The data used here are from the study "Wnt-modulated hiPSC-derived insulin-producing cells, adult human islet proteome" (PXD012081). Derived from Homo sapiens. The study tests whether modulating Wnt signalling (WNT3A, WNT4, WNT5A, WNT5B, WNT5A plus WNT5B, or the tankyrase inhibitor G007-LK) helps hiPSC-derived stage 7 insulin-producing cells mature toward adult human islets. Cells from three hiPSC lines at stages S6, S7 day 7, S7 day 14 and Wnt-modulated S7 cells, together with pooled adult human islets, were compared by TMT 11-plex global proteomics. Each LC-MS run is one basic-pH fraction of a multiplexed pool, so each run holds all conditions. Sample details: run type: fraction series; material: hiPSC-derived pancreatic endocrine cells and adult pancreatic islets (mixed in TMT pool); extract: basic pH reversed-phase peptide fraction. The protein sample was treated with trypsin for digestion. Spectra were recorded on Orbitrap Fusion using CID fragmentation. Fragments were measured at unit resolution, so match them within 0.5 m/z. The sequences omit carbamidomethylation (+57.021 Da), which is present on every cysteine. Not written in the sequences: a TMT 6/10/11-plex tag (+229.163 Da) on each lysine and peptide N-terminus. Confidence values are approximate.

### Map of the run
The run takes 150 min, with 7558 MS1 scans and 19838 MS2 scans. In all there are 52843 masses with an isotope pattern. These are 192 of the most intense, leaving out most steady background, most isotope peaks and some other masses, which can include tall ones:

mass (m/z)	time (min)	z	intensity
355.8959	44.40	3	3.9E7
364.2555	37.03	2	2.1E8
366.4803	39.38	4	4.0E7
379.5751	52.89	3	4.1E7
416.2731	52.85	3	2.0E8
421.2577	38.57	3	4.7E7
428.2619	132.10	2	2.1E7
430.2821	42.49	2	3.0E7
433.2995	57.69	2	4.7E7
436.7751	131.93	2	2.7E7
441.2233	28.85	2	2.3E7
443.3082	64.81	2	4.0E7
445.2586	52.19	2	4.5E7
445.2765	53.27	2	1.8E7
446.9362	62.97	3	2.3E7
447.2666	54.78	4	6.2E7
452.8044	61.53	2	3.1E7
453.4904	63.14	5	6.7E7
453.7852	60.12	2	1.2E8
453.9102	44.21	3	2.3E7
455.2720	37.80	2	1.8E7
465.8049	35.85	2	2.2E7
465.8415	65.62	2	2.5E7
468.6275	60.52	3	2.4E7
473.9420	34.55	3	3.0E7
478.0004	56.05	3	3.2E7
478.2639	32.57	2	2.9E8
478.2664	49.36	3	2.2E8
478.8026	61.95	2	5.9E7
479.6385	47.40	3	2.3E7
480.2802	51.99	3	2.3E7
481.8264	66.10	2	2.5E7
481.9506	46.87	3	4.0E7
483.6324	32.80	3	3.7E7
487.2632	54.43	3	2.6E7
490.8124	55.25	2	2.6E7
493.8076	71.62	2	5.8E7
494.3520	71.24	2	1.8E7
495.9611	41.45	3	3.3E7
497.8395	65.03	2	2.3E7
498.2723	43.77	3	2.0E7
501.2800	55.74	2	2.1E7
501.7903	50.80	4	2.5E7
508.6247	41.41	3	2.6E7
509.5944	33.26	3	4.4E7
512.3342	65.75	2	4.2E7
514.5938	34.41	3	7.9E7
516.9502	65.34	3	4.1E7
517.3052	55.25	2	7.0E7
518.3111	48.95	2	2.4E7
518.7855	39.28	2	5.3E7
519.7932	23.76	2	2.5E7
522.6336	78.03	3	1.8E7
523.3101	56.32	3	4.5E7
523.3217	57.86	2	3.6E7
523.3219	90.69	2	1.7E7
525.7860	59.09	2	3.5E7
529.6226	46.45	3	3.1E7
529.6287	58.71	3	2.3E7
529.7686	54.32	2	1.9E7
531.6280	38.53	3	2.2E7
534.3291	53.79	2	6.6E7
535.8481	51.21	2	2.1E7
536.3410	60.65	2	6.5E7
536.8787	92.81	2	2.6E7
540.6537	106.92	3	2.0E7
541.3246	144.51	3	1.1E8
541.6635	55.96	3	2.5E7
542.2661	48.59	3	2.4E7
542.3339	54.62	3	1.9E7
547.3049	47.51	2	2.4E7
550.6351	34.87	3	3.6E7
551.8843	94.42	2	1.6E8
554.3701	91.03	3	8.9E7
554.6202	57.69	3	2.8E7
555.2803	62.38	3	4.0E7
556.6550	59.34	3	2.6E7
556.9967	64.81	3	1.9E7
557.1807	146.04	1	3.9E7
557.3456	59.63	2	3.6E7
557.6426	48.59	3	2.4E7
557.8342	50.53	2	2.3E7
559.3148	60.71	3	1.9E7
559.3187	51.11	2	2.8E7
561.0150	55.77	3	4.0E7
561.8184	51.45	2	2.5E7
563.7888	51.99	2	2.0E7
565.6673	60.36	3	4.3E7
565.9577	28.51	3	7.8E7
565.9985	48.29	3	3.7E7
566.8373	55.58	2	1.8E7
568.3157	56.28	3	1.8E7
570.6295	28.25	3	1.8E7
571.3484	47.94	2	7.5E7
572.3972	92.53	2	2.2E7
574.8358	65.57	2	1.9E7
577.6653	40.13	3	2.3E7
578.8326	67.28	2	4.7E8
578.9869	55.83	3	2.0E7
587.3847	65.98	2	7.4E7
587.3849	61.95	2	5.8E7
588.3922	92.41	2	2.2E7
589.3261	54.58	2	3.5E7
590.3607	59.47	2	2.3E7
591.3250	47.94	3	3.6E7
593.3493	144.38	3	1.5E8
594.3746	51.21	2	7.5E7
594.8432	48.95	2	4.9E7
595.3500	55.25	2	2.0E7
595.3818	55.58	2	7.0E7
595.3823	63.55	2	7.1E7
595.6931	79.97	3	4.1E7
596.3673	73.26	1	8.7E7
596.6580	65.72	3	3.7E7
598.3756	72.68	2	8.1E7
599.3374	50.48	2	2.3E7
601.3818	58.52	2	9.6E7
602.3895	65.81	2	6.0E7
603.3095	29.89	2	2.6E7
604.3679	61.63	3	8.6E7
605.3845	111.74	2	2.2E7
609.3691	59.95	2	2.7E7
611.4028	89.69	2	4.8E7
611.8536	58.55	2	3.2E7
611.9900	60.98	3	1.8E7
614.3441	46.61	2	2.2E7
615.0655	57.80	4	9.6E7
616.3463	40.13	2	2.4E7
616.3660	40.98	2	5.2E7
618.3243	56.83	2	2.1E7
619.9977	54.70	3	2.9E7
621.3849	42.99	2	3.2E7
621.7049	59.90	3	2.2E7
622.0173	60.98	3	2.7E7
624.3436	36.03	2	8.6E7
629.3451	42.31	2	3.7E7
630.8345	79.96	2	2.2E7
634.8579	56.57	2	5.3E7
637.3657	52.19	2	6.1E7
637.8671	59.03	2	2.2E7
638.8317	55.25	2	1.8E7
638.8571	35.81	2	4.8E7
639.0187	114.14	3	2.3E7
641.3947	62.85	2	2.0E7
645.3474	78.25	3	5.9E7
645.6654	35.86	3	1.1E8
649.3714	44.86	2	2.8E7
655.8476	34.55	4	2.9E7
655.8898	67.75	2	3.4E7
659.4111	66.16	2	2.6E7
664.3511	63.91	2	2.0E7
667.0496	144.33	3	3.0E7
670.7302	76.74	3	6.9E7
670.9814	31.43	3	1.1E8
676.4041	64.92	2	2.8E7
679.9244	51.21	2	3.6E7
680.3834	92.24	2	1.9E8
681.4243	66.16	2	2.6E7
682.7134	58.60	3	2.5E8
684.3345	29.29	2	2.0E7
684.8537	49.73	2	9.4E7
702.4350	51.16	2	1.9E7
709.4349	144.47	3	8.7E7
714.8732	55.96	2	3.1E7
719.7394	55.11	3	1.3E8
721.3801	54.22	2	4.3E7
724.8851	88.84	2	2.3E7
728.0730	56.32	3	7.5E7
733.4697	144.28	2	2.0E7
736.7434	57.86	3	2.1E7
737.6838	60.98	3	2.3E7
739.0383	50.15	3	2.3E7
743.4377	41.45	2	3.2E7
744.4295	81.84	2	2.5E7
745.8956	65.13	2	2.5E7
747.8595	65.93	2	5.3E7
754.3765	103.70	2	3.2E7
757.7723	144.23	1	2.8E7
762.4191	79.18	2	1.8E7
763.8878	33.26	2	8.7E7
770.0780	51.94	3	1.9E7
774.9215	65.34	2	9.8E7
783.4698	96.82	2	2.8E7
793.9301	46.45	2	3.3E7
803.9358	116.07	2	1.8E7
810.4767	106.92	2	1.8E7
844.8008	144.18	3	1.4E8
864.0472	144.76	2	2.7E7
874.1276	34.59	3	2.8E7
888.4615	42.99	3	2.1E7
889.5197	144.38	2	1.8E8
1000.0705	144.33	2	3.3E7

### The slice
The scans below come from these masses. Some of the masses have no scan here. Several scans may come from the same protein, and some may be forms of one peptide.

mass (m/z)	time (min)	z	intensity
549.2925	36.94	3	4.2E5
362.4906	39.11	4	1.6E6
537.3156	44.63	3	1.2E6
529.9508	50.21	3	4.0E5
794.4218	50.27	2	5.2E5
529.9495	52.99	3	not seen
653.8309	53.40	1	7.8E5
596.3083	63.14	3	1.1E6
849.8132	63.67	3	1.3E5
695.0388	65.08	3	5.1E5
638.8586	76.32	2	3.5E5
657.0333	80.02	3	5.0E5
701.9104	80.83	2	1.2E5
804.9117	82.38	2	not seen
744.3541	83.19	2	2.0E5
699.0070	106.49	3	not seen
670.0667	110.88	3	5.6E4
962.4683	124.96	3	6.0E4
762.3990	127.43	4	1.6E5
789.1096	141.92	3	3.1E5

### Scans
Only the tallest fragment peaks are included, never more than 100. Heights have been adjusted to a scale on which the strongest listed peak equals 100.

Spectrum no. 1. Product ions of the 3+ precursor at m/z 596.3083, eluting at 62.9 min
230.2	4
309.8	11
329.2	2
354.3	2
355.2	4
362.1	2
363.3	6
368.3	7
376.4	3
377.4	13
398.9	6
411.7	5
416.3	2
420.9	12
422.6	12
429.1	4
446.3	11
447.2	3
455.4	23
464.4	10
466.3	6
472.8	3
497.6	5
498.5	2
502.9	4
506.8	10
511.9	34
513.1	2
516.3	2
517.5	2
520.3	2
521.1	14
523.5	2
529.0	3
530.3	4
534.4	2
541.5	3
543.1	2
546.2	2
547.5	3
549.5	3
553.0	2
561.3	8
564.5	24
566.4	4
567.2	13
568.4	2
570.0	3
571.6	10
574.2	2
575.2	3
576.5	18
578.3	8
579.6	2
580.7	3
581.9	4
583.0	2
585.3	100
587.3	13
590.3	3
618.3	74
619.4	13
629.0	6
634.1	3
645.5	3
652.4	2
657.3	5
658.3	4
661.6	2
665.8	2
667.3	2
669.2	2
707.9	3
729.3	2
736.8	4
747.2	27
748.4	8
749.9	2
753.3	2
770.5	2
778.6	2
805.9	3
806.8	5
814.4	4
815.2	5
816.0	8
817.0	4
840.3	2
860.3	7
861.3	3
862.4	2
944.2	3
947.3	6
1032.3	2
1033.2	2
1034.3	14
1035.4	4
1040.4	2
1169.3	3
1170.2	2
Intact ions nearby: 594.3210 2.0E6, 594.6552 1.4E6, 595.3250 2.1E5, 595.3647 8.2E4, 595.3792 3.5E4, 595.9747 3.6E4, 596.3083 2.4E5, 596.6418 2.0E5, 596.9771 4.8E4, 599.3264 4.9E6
Peak annotations:
ion	m/z
y4	521.1
y5	618.3
y5^2	309.8
y6	747.2
y7	860.3
y8	947.3
y9	1034.3
b1	329.2
b2	466.3
b3	567.2
b4	753.3
b4^2	377.4
b5	840.3
b5^2	420.9
b6^2	464.4
b7	1040.4
b8^2	585.3
b12^2	806.8
b6-H2O^2	455.4
b7-H2O^2	511.9
b8-H2O^2	576.5
b3+i	568.4
y5+i	619.4
y7+i	861.3
y9+i	1035.4
Rank 1: VHTWSSLEPVCSR (99%)

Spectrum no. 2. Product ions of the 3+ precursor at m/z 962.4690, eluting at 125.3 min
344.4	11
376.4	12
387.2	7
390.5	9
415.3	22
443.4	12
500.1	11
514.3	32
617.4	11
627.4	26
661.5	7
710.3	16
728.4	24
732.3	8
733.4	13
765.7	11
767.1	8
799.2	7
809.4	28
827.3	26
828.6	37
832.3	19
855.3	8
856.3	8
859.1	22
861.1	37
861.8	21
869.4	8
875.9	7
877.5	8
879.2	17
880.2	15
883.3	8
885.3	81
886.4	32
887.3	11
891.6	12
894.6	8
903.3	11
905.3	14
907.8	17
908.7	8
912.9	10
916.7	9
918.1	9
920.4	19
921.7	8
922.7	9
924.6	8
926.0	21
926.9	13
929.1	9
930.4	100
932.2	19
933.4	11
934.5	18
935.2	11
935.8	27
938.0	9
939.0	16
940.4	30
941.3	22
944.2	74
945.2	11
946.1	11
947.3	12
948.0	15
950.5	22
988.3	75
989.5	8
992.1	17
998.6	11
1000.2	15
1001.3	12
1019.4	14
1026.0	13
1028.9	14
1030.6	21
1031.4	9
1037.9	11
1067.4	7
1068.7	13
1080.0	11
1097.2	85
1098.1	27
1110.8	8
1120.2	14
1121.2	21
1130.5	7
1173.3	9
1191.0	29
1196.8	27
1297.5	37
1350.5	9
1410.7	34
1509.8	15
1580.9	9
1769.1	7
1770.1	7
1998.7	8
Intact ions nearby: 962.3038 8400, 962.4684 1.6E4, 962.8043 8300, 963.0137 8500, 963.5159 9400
Peak annotations:
ion	m/z
y1	376.4
y3	617.4
y5	828.6
y6	885.3
y6^2	443.4
y7	998.6
y13^2	883.3
y14^2	947.3
b5	732.3
b10	1350.5
b12^2	799.2
b14^2	944.2
b16^2	1028.9
b19^2	1191.0
b4-H2O	627.4
b11-H2O^2	710.3
b13^2 or b6	879.2
y6+i	886.4
Rank 1: QTGESFLQDDSCCEIGPNLQK isolated at M+1 (90%)

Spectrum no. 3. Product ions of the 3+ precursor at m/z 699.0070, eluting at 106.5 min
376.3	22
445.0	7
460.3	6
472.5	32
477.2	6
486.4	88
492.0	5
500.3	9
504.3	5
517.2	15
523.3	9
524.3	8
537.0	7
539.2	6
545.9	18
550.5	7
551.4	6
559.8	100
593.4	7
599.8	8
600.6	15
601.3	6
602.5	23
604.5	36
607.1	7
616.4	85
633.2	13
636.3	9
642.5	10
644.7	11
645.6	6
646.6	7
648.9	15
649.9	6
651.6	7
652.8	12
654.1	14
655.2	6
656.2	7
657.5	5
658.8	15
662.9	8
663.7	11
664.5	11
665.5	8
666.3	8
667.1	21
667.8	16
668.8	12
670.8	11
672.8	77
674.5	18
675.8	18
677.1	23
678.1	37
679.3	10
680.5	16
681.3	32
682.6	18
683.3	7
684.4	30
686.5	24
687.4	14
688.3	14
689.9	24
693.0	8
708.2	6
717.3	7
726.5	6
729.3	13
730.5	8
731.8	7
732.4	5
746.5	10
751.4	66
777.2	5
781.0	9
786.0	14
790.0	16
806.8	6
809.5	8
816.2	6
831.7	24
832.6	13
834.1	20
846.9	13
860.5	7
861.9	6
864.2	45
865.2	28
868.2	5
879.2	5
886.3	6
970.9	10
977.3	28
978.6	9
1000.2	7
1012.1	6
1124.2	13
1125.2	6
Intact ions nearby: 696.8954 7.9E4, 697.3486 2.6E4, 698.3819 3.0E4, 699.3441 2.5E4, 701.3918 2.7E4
Peak annotations:
ion	m/z
y5	517.2
y7	751.4
y7^2	376.3
y8	864.2
y9	977.3
y13^2	688.3
y14^2	731.8
b2	504.3
b3	633.2
b5	777.2
b6	834.1
b7^2	486.4
b8^2	559.8
b9^2	616.4
b10^2	672.8
b11^2	746.5
b12^2	790.0
b14^2	846.9
b6-H2O	816.2
y8+i	865.2
Rank 1: NCESGGHFIIFSGGMPR (99%)

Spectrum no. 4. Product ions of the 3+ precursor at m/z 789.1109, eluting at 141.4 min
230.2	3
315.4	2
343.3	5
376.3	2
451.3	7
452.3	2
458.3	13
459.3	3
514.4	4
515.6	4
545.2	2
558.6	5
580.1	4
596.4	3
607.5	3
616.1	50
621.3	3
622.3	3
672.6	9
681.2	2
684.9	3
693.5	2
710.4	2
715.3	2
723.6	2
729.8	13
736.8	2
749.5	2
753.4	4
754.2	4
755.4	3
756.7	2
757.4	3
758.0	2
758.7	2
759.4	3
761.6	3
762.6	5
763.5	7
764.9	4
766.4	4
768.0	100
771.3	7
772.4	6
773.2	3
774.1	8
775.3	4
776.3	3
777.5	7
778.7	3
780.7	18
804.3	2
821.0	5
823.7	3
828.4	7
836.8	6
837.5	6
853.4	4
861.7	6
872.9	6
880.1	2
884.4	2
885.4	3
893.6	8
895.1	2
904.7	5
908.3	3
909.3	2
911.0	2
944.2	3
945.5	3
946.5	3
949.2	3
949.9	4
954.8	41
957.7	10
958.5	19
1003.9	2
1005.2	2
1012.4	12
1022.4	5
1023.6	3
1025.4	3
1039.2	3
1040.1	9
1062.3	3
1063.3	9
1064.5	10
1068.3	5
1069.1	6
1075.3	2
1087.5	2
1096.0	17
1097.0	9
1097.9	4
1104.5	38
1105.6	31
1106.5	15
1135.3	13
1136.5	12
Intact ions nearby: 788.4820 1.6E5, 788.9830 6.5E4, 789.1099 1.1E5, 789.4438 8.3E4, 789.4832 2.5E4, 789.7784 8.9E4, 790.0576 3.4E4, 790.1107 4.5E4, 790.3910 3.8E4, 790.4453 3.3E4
Peak annotations:
ion	m/z
y3	451.3
y5	693.5
y14^2	954.8
y15^2	1012.4
b1	343.3
b2	458.3
b3	545.2
b7^2	616.1
b8^2	672.6
b9^2	729.8
b13^2	958.5
b15^2	1096.0
y3+i	452.3
b2+i	459.3
Rank 1: LDSVNKDLNSQLEYLR (99%)

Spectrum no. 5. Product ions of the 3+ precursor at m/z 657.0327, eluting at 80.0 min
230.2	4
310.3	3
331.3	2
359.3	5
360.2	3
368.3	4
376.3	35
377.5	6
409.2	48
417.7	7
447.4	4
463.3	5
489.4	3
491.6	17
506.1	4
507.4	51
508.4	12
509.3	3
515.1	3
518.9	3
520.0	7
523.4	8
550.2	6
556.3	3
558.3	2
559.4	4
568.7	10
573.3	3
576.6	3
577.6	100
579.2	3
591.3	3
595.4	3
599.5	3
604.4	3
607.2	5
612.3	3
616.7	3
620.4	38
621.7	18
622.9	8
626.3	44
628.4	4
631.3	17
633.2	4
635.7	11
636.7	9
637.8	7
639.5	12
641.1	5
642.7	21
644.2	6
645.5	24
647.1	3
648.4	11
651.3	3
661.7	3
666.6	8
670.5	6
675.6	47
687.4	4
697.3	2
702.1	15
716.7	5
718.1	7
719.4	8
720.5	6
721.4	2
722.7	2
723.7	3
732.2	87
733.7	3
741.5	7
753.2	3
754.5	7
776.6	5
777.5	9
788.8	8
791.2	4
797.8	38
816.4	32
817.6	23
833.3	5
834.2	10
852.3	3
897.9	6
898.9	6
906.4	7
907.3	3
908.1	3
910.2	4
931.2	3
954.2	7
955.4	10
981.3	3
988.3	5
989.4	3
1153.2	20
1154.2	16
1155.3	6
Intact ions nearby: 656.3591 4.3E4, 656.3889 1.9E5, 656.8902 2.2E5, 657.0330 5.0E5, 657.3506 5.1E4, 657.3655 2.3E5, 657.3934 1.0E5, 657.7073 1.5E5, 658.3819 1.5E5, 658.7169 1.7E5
Peak annotations:
ion	m/z
y1	376.3
y2	507.4
y3	620.4
y4	719.4
y5	816.4
y8^2	559.4
b3	595.4
b7^2	491.6
b9^2	577.6
b10^2	626.3
b11^2	675.6
b12^2	732.2
b13^2	797.8
y1-NH3	359.3
b4-H2O	648.4
y1+i	377.5
y2+i	508.4
Rank 1: HEVASVEGDPVIMK (99%)

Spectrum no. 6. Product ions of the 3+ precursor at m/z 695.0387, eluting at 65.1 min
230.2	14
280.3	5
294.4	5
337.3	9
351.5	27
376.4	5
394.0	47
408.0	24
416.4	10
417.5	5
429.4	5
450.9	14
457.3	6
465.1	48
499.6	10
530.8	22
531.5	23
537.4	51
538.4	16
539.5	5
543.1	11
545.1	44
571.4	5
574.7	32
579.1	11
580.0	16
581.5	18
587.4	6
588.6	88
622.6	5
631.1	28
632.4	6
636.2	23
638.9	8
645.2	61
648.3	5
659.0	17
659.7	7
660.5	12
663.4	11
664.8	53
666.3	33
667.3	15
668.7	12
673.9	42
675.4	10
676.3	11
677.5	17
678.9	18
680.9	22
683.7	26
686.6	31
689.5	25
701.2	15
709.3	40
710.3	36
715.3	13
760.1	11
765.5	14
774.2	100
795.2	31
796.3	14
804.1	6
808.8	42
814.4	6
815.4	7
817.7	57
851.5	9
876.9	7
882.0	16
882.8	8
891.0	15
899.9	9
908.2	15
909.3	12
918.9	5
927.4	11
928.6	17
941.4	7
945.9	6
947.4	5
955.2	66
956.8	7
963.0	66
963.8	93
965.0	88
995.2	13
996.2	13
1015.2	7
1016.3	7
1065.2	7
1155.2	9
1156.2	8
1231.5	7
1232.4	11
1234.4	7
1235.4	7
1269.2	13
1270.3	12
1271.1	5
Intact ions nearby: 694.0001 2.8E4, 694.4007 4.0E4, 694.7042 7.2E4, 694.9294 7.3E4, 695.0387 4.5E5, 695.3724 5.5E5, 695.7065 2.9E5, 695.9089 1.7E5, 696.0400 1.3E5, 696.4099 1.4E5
Peak annotations:
ion	m/z
y4	537.4
y5	666.3
y6	795.2
y7	908.2
b1	587.4
b1^2	294.4
b2^2	351.5
b3	814.4
b3^2	408.0
b4	928.6
b4^2	465.1
b5^2	545.1
b6^2	588.6
b7^2	645.2
b8^2	709.3
b9^2	774.2
b10^2	817.7
b11^2	891.0
b12^2	955.2
y5-H2O	648.3
b11-H2O^2	882.0
y4+i	538.4
y5+i	667.3
y6+i	796.3
Rank 1: KNINCSIEESFQR (99%)

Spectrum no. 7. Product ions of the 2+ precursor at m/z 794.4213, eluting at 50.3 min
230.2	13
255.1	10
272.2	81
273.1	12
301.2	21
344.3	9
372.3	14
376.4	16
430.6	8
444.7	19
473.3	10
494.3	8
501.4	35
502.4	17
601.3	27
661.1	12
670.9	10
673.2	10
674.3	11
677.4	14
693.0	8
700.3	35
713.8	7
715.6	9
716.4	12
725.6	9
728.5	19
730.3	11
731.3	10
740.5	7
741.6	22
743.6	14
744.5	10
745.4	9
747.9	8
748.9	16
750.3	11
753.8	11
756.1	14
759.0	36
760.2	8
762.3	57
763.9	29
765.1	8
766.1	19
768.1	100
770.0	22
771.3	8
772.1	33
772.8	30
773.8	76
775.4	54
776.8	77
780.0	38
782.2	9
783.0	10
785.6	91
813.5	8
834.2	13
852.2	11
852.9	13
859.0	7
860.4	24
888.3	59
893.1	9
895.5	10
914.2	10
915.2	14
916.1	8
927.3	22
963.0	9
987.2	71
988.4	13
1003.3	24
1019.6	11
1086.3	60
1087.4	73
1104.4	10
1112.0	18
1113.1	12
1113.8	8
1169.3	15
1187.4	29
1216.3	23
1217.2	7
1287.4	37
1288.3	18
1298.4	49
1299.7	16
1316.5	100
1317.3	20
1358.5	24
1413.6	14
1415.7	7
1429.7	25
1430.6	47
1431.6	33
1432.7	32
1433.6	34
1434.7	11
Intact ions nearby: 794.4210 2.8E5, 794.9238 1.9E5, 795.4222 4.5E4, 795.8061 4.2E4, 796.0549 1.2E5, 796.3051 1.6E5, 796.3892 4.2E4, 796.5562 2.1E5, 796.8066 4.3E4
Peak annotations:
ion	m/z
y2	272.2
y5	601.3
y6	700.3
y7	813.5
y8	927.3
y9	1087.4
y10	1216.3
y11	1287.4
b1	301.2
b2	372.3
b3	501.4
b4	661.1
b5	775.4
b6	888.3
b7	987.2
b8	1086.3
b9	1187.4
b10	1316.5
b11	1413.6
a2	344.3
a3	473.3
precursor-H2O^2	785.6
b7+i	988.4
y10+i	1217.2
y11+i	1288.3
b10+i	1317.3
Rank 1: AAECNIVVTQ(deam)PR (99%)

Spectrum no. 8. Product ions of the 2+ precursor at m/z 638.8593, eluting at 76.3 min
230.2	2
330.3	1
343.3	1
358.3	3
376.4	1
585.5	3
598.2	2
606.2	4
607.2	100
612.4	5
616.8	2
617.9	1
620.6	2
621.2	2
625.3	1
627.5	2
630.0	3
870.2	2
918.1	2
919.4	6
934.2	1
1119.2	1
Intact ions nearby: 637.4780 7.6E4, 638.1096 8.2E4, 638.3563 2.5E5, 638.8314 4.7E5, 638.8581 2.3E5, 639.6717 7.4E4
Peak annotations: none made
Rank 1: EFDSLPALR (65%) or something else (35%)

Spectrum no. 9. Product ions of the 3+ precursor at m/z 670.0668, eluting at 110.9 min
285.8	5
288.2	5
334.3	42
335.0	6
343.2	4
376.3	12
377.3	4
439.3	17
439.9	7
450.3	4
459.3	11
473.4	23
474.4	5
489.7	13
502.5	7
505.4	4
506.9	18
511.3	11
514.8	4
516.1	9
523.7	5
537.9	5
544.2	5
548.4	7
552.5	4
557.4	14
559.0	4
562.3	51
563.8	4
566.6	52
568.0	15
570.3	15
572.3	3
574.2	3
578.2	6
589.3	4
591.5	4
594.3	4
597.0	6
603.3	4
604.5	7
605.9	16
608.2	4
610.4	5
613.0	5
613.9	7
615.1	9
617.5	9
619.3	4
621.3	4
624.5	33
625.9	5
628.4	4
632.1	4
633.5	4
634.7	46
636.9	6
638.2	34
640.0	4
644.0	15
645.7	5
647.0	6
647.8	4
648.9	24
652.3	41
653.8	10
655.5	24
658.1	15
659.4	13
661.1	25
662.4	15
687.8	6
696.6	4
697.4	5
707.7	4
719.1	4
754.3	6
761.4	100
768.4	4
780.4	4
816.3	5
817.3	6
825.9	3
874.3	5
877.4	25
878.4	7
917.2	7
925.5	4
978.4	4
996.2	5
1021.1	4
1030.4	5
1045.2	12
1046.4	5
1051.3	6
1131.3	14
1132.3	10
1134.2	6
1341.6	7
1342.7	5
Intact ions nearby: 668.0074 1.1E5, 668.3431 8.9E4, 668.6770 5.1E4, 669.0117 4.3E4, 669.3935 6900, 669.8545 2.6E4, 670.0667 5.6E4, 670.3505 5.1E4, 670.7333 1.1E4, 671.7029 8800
Peak annotations:
ion	m/z
y1	376.3
y2	473.4
y3	570.3
y4^2	334.3
y6	877.4
y6^2	439.3
y7	978.4
y7^2	489.7
b5	559.0
b6	658.1
b8	816.3
b9	917.2
b9^2	459.3
b10	1030.4
b10^2	516.1
b11	1131.3
b11^2	566.6
b12^2	615.1
b13	1341.6
b11-H2O^2	557.4
b12-H2O^2	605.9
b13-H2O^2	662.4
y1+i	377.3
y2+i	474.4
y6+i	878.4
b11+i	1132.3
b13+i	1342.7
Rank 1: GSGAGVGTTLTPLPPPK (99%)

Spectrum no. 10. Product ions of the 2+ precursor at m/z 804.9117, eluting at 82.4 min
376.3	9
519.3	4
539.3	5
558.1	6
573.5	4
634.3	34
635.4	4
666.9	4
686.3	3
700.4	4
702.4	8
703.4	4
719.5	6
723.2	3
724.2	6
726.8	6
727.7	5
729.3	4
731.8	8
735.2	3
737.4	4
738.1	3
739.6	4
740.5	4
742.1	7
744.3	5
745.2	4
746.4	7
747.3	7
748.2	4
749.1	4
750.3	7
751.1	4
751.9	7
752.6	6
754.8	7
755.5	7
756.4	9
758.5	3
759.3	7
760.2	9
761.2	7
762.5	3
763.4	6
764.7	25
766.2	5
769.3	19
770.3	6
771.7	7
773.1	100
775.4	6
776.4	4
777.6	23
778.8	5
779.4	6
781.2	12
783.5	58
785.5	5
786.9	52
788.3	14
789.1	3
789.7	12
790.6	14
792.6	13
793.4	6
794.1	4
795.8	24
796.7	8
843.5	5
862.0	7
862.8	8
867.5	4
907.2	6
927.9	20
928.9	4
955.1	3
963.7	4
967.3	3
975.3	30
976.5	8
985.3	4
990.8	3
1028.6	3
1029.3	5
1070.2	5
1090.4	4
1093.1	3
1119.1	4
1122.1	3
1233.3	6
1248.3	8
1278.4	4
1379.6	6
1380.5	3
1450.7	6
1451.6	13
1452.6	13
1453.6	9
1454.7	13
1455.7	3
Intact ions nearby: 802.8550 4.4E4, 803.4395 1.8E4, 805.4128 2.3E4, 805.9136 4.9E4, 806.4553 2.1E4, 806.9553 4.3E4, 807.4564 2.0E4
Peak annotations:
ion	m/z
y1	376.3
y2	539.3
y3	702.4
y5	975.3
y6	1090.4
b3	519.3
b4	634.3
b5	747.3
b6	907.2
b5-H2O	729.3
precursor-H2O^2	795.8
b4+i	635.4
y3+i	703.4
b5+i	748.2
Rank 1: MGTDICYYK (90%)

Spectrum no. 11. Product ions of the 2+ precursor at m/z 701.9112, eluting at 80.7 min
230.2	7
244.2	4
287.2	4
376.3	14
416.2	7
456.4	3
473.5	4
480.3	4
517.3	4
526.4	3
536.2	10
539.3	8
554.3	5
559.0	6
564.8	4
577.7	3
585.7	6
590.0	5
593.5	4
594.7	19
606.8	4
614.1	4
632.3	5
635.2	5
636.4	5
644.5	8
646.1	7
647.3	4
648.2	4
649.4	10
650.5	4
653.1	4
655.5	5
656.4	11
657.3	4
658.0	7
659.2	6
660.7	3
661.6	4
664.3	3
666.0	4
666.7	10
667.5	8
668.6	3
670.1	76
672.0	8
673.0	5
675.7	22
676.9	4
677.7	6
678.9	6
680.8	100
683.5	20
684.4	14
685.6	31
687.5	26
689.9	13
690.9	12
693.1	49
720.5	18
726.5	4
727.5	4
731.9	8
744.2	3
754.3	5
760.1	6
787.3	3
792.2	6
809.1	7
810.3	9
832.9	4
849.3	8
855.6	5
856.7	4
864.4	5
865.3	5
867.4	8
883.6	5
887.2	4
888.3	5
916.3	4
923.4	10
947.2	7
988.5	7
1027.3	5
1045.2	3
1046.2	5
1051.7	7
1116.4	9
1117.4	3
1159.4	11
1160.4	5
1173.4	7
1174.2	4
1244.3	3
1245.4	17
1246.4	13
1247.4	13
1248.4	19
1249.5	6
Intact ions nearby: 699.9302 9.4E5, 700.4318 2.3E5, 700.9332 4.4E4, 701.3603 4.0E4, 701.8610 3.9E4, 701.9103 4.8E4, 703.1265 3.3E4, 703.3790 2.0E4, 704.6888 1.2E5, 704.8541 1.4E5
Peak annotations:
ion	m/z
y1	376.3
y2	536.2
y3	649.4
y4	720.5
b1	287.2
b4	554.3
b5	683.5
b6	754.3
b7	867.4
y3-NH3	632.3
precursor-H2O^2	693.1
y3+i	650.5
Rank 1: GPGLEALCK (99%)

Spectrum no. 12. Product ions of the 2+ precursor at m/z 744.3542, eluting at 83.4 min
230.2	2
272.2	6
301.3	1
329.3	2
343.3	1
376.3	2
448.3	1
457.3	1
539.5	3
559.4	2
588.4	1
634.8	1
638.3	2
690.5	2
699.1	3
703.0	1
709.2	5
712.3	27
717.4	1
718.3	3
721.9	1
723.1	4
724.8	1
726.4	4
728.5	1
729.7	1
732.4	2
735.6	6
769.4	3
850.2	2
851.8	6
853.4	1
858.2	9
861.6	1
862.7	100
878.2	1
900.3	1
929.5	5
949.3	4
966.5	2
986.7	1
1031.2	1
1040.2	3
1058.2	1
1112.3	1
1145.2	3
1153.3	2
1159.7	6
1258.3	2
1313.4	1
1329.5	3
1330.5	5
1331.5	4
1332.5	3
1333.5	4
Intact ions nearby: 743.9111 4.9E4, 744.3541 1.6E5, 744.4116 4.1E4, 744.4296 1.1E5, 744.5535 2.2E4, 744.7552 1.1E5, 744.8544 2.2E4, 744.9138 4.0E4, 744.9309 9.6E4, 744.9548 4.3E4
Peak annotations:
ion	m/z
y4-H2O	559.4
precursor-H2O^2	735.6
Rank 1: INMYCELCR (90%)

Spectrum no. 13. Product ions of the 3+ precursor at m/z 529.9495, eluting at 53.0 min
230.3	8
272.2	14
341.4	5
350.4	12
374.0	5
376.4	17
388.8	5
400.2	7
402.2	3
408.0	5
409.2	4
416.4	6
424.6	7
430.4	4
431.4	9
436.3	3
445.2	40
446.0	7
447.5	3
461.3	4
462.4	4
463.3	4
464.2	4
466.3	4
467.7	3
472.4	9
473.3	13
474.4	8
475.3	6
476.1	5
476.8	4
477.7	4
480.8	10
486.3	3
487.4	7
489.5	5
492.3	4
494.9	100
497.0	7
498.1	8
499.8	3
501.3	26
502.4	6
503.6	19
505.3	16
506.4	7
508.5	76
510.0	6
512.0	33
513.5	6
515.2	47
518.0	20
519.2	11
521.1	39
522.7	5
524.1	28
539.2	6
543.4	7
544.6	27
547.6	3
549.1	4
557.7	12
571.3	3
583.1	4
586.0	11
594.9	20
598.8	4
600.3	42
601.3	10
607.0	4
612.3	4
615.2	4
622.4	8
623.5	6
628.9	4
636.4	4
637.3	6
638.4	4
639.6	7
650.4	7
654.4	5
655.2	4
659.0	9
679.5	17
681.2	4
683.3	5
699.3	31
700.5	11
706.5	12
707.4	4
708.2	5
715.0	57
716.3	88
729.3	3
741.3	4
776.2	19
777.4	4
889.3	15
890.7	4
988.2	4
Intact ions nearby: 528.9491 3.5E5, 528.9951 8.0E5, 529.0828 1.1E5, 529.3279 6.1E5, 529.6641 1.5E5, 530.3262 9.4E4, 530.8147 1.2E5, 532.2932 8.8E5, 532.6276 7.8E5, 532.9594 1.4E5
Peak annotations:
ion	m/z
y2	272.2
y3	400.2
y5	600.3
y6	699.3
y6^2	350.4
b5	776.2
b6	889.3
b6^2	445.2
b7^2	494.9
b9^2	594.9
b10^2	659.0
b9-H2O^2	586.0
a3	473.3
y4 or b3	501.3
y9^2 or b8^2	544.6
precursor-H2O^3	524.1
y5+i	601.3
b5+i	777.4
Rank 1: AAECN(deam)IVVTQPR (60%) or something else (40%)

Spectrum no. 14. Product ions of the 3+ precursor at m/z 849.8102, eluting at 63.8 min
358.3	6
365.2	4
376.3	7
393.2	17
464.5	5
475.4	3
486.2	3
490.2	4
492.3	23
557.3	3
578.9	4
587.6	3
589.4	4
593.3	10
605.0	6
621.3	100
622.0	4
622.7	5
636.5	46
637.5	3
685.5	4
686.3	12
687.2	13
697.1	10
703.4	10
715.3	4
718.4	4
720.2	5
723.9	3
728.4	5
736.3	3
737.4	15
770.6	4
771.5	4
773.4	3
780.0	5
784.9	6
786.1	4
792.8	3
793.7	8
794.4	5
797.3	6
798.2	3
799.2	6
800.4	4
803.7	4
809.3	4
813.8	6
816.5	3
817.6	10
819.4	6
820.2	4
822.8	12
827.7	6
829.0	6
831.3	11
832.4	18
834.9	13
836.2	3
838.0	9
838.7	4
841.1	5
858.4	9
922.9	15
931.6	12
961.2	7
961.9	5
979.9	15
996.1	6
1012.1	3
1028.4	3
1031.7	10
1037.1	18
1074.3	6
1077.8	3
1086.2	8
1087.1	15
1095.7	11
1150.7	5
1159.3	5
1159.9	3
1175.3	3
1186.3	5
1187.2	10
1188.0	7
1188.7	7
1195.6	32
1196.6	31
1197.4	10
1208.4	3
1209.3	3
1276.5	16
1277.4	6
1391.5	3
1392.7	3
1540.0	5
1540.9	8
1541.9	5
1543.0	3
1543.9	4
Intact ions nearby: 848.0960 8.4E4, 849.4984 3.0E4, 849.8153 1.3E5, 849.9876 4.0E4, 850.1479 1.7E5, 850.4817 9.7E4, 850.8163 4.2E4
Peak annotations:
ion	m/z
y1	376.3
y2	475.4
y3	589.4
y4	703.4
y5	832.4
y9	1276.5
y10	1391.5
y12^2	931.6
y12^3	621.3
y13^2	996.1
y14^2	1031.7
y15^2	1095.7
b2	486.2
b3	557.3
b4	686.3
b7^2	636.5
b8^2	687.2
b9^2	737.4
b10^2	793.7
b11^2	858.4
b13^2	979.9
b14^2	1037.1
y9+i	1277.4
y10+i	1392.7
Rank 1: QQAEIKDTTLEENNVK (99%)

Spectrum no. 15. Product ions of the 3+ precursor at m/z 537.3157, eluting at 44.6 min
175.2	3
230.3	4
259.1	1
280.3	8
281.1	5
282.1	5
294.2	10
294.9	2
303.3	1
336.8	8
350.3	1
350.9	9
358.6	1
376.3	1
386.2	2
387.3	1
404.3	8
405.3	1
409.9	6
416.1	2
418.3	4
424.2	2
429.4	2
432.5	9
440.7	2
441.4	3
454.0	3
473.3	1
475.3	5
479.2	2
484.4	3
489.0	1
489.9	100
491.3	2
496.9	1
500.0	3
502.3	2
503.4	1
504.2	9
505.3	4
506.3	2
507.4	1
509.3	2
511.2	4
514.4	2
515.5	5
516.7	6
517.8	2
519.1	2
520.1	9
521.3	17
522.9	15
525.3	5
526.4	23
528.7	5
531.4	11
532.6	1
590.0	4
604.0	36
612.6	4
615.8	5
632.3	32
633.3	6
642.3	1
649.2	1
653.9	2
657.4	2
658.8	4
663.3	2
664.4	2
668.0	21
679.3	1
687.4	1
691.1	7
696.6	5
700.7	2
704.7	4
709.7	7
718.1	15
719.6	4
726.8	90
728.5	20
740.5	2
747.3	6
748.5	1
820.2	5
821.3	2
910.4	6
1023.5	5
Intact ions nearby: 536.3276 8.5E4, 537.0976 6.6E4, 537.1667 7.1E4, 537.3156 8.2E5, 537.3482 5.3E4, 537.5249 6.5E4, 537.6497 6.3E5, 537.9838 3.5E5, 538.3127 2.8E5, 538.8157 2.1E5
Peak annotations:
ion	m/z
y1	175.2
y3	404.3
y5	632.3
y6	747.3
y7	910.4
y8	1023.5
b1^2	294.2
b2^2	350.9
b3^2	432.5
b4^2	489.9
b6^2	604.0
b7^2	668.0
precursor-H2O^3	531.4
y3+i	405.3
y5+i	633.3
Rank 1: KIYDVEQTR (99%)

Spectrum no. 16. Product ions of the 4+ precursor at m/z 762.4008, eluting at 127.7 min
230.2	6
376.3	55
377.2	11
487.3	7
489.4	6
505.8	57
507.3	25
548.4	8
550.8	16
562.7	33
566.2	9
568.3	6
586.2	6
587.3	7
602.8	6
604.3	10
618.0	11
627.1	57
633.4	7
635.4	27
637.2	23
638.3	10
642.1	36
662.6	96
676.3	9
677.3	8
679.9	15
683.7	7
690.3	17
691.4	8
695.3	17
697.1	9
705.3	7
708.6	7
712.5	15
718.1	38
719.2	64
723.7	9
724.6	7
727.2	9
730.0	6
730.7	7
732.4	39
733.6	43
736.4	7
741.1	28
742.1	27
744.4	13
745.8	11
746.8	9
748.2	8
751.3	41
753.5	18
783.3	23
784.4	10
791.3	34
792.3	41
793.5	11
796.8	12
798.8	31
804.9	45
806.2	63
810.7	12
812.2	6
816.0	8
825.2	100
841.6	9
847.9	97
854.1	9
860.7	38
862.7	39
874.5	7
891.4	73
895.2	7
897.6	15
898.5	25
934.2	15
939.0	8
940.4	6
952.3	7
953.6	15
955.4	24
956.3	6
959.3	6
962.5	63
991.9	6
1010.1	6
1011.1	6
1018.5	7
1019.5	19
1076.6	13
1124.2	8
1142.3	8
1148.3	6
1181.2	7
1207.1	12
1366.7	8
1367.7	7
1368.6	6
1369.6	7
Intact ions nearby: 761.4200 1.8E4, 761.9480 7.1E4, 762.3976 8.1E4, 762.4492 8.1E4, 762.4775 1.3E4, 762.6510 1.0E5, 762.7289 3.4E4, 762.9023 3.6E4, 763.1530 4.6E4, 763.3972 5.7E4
Peak annotations:
ion	m/z
y1	376.3
y2	507.3
y3	635.4
y9^2	806.2
y10^2	862.7
b9^2	627.1
b10^2	662.6
b11^2	719.2
b12^2	783.3
b15^2	1076.6
b16^2	1142.3
b17^2	1207.1
b17^3	804.9
b19^3	891.4
b7^2 or y6^2	505.8
b8^2 or y7^2	562.7
y12^3 or b13^3	642.1
y13^3 or b14^3	679.9
y12^2 or b13^2	962.5
y13^2 or b14^2	1019.5
y1+i	377.2
Rank 1: AHLSENELEALEKNDMEQMK (99%)

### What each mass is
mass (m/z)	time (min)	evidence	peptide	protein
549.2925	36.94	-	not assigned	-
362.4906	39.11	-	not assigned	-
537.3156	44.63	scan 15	KIYDVEQTR	IQGAP2
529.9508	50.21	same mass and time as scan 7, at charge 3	AAECNIVVTQ(deam)PR	DHX9
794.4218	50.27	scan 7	AAECNIVVTQ(deam)PR	DHX9
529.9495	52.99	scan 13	AAECN(deam)IVVTQPR (uncertain)	DHX9, if the peptide is right
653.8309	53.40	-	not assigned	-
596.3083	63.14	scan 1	VHTWSSLEPVCSR	MANBA
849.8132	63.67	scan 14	QQAEIKDTTLEENNVK	CCDC88A
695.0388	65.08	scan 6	KNINCSIEESFQR	HMGCL
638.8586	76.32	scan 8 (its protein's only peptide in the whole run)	EFDSLPALR (uncertain)	ZNF646, if the peptide is right (rests on one peptide)
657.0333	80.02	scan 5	HEVASVEGDPVIMK	EARS2
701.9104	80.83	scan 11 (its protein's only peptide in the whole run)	GPGLEALCK	BACH2 (rests on one peptide)
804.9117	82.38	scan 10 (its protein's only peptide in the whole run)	MGTDICYYK	AGTPBP1 (rests on one peptide)
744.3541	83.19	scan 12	INMYCELCR	TRIM36
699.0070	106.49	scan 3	NCESGGHFIIFSGGMPR	LLGL1
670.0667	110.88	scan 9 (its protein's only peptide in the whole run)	GSGAGVGTTLTPLPPPK	INO80E (rests on one peptide)
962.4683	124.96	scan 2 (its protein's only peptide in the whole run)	QTGESFLQDDSCCEIGPNLQK isolated at M+1	JMJD1C (rests on one peptide)
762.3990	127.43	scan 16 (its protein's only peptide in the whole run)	AHLSENELEALEKNDMEQMK	RBM10 (rests on one peptide)
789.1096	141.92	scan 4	LDSVNKDLNSQLEYLR	SMCHD1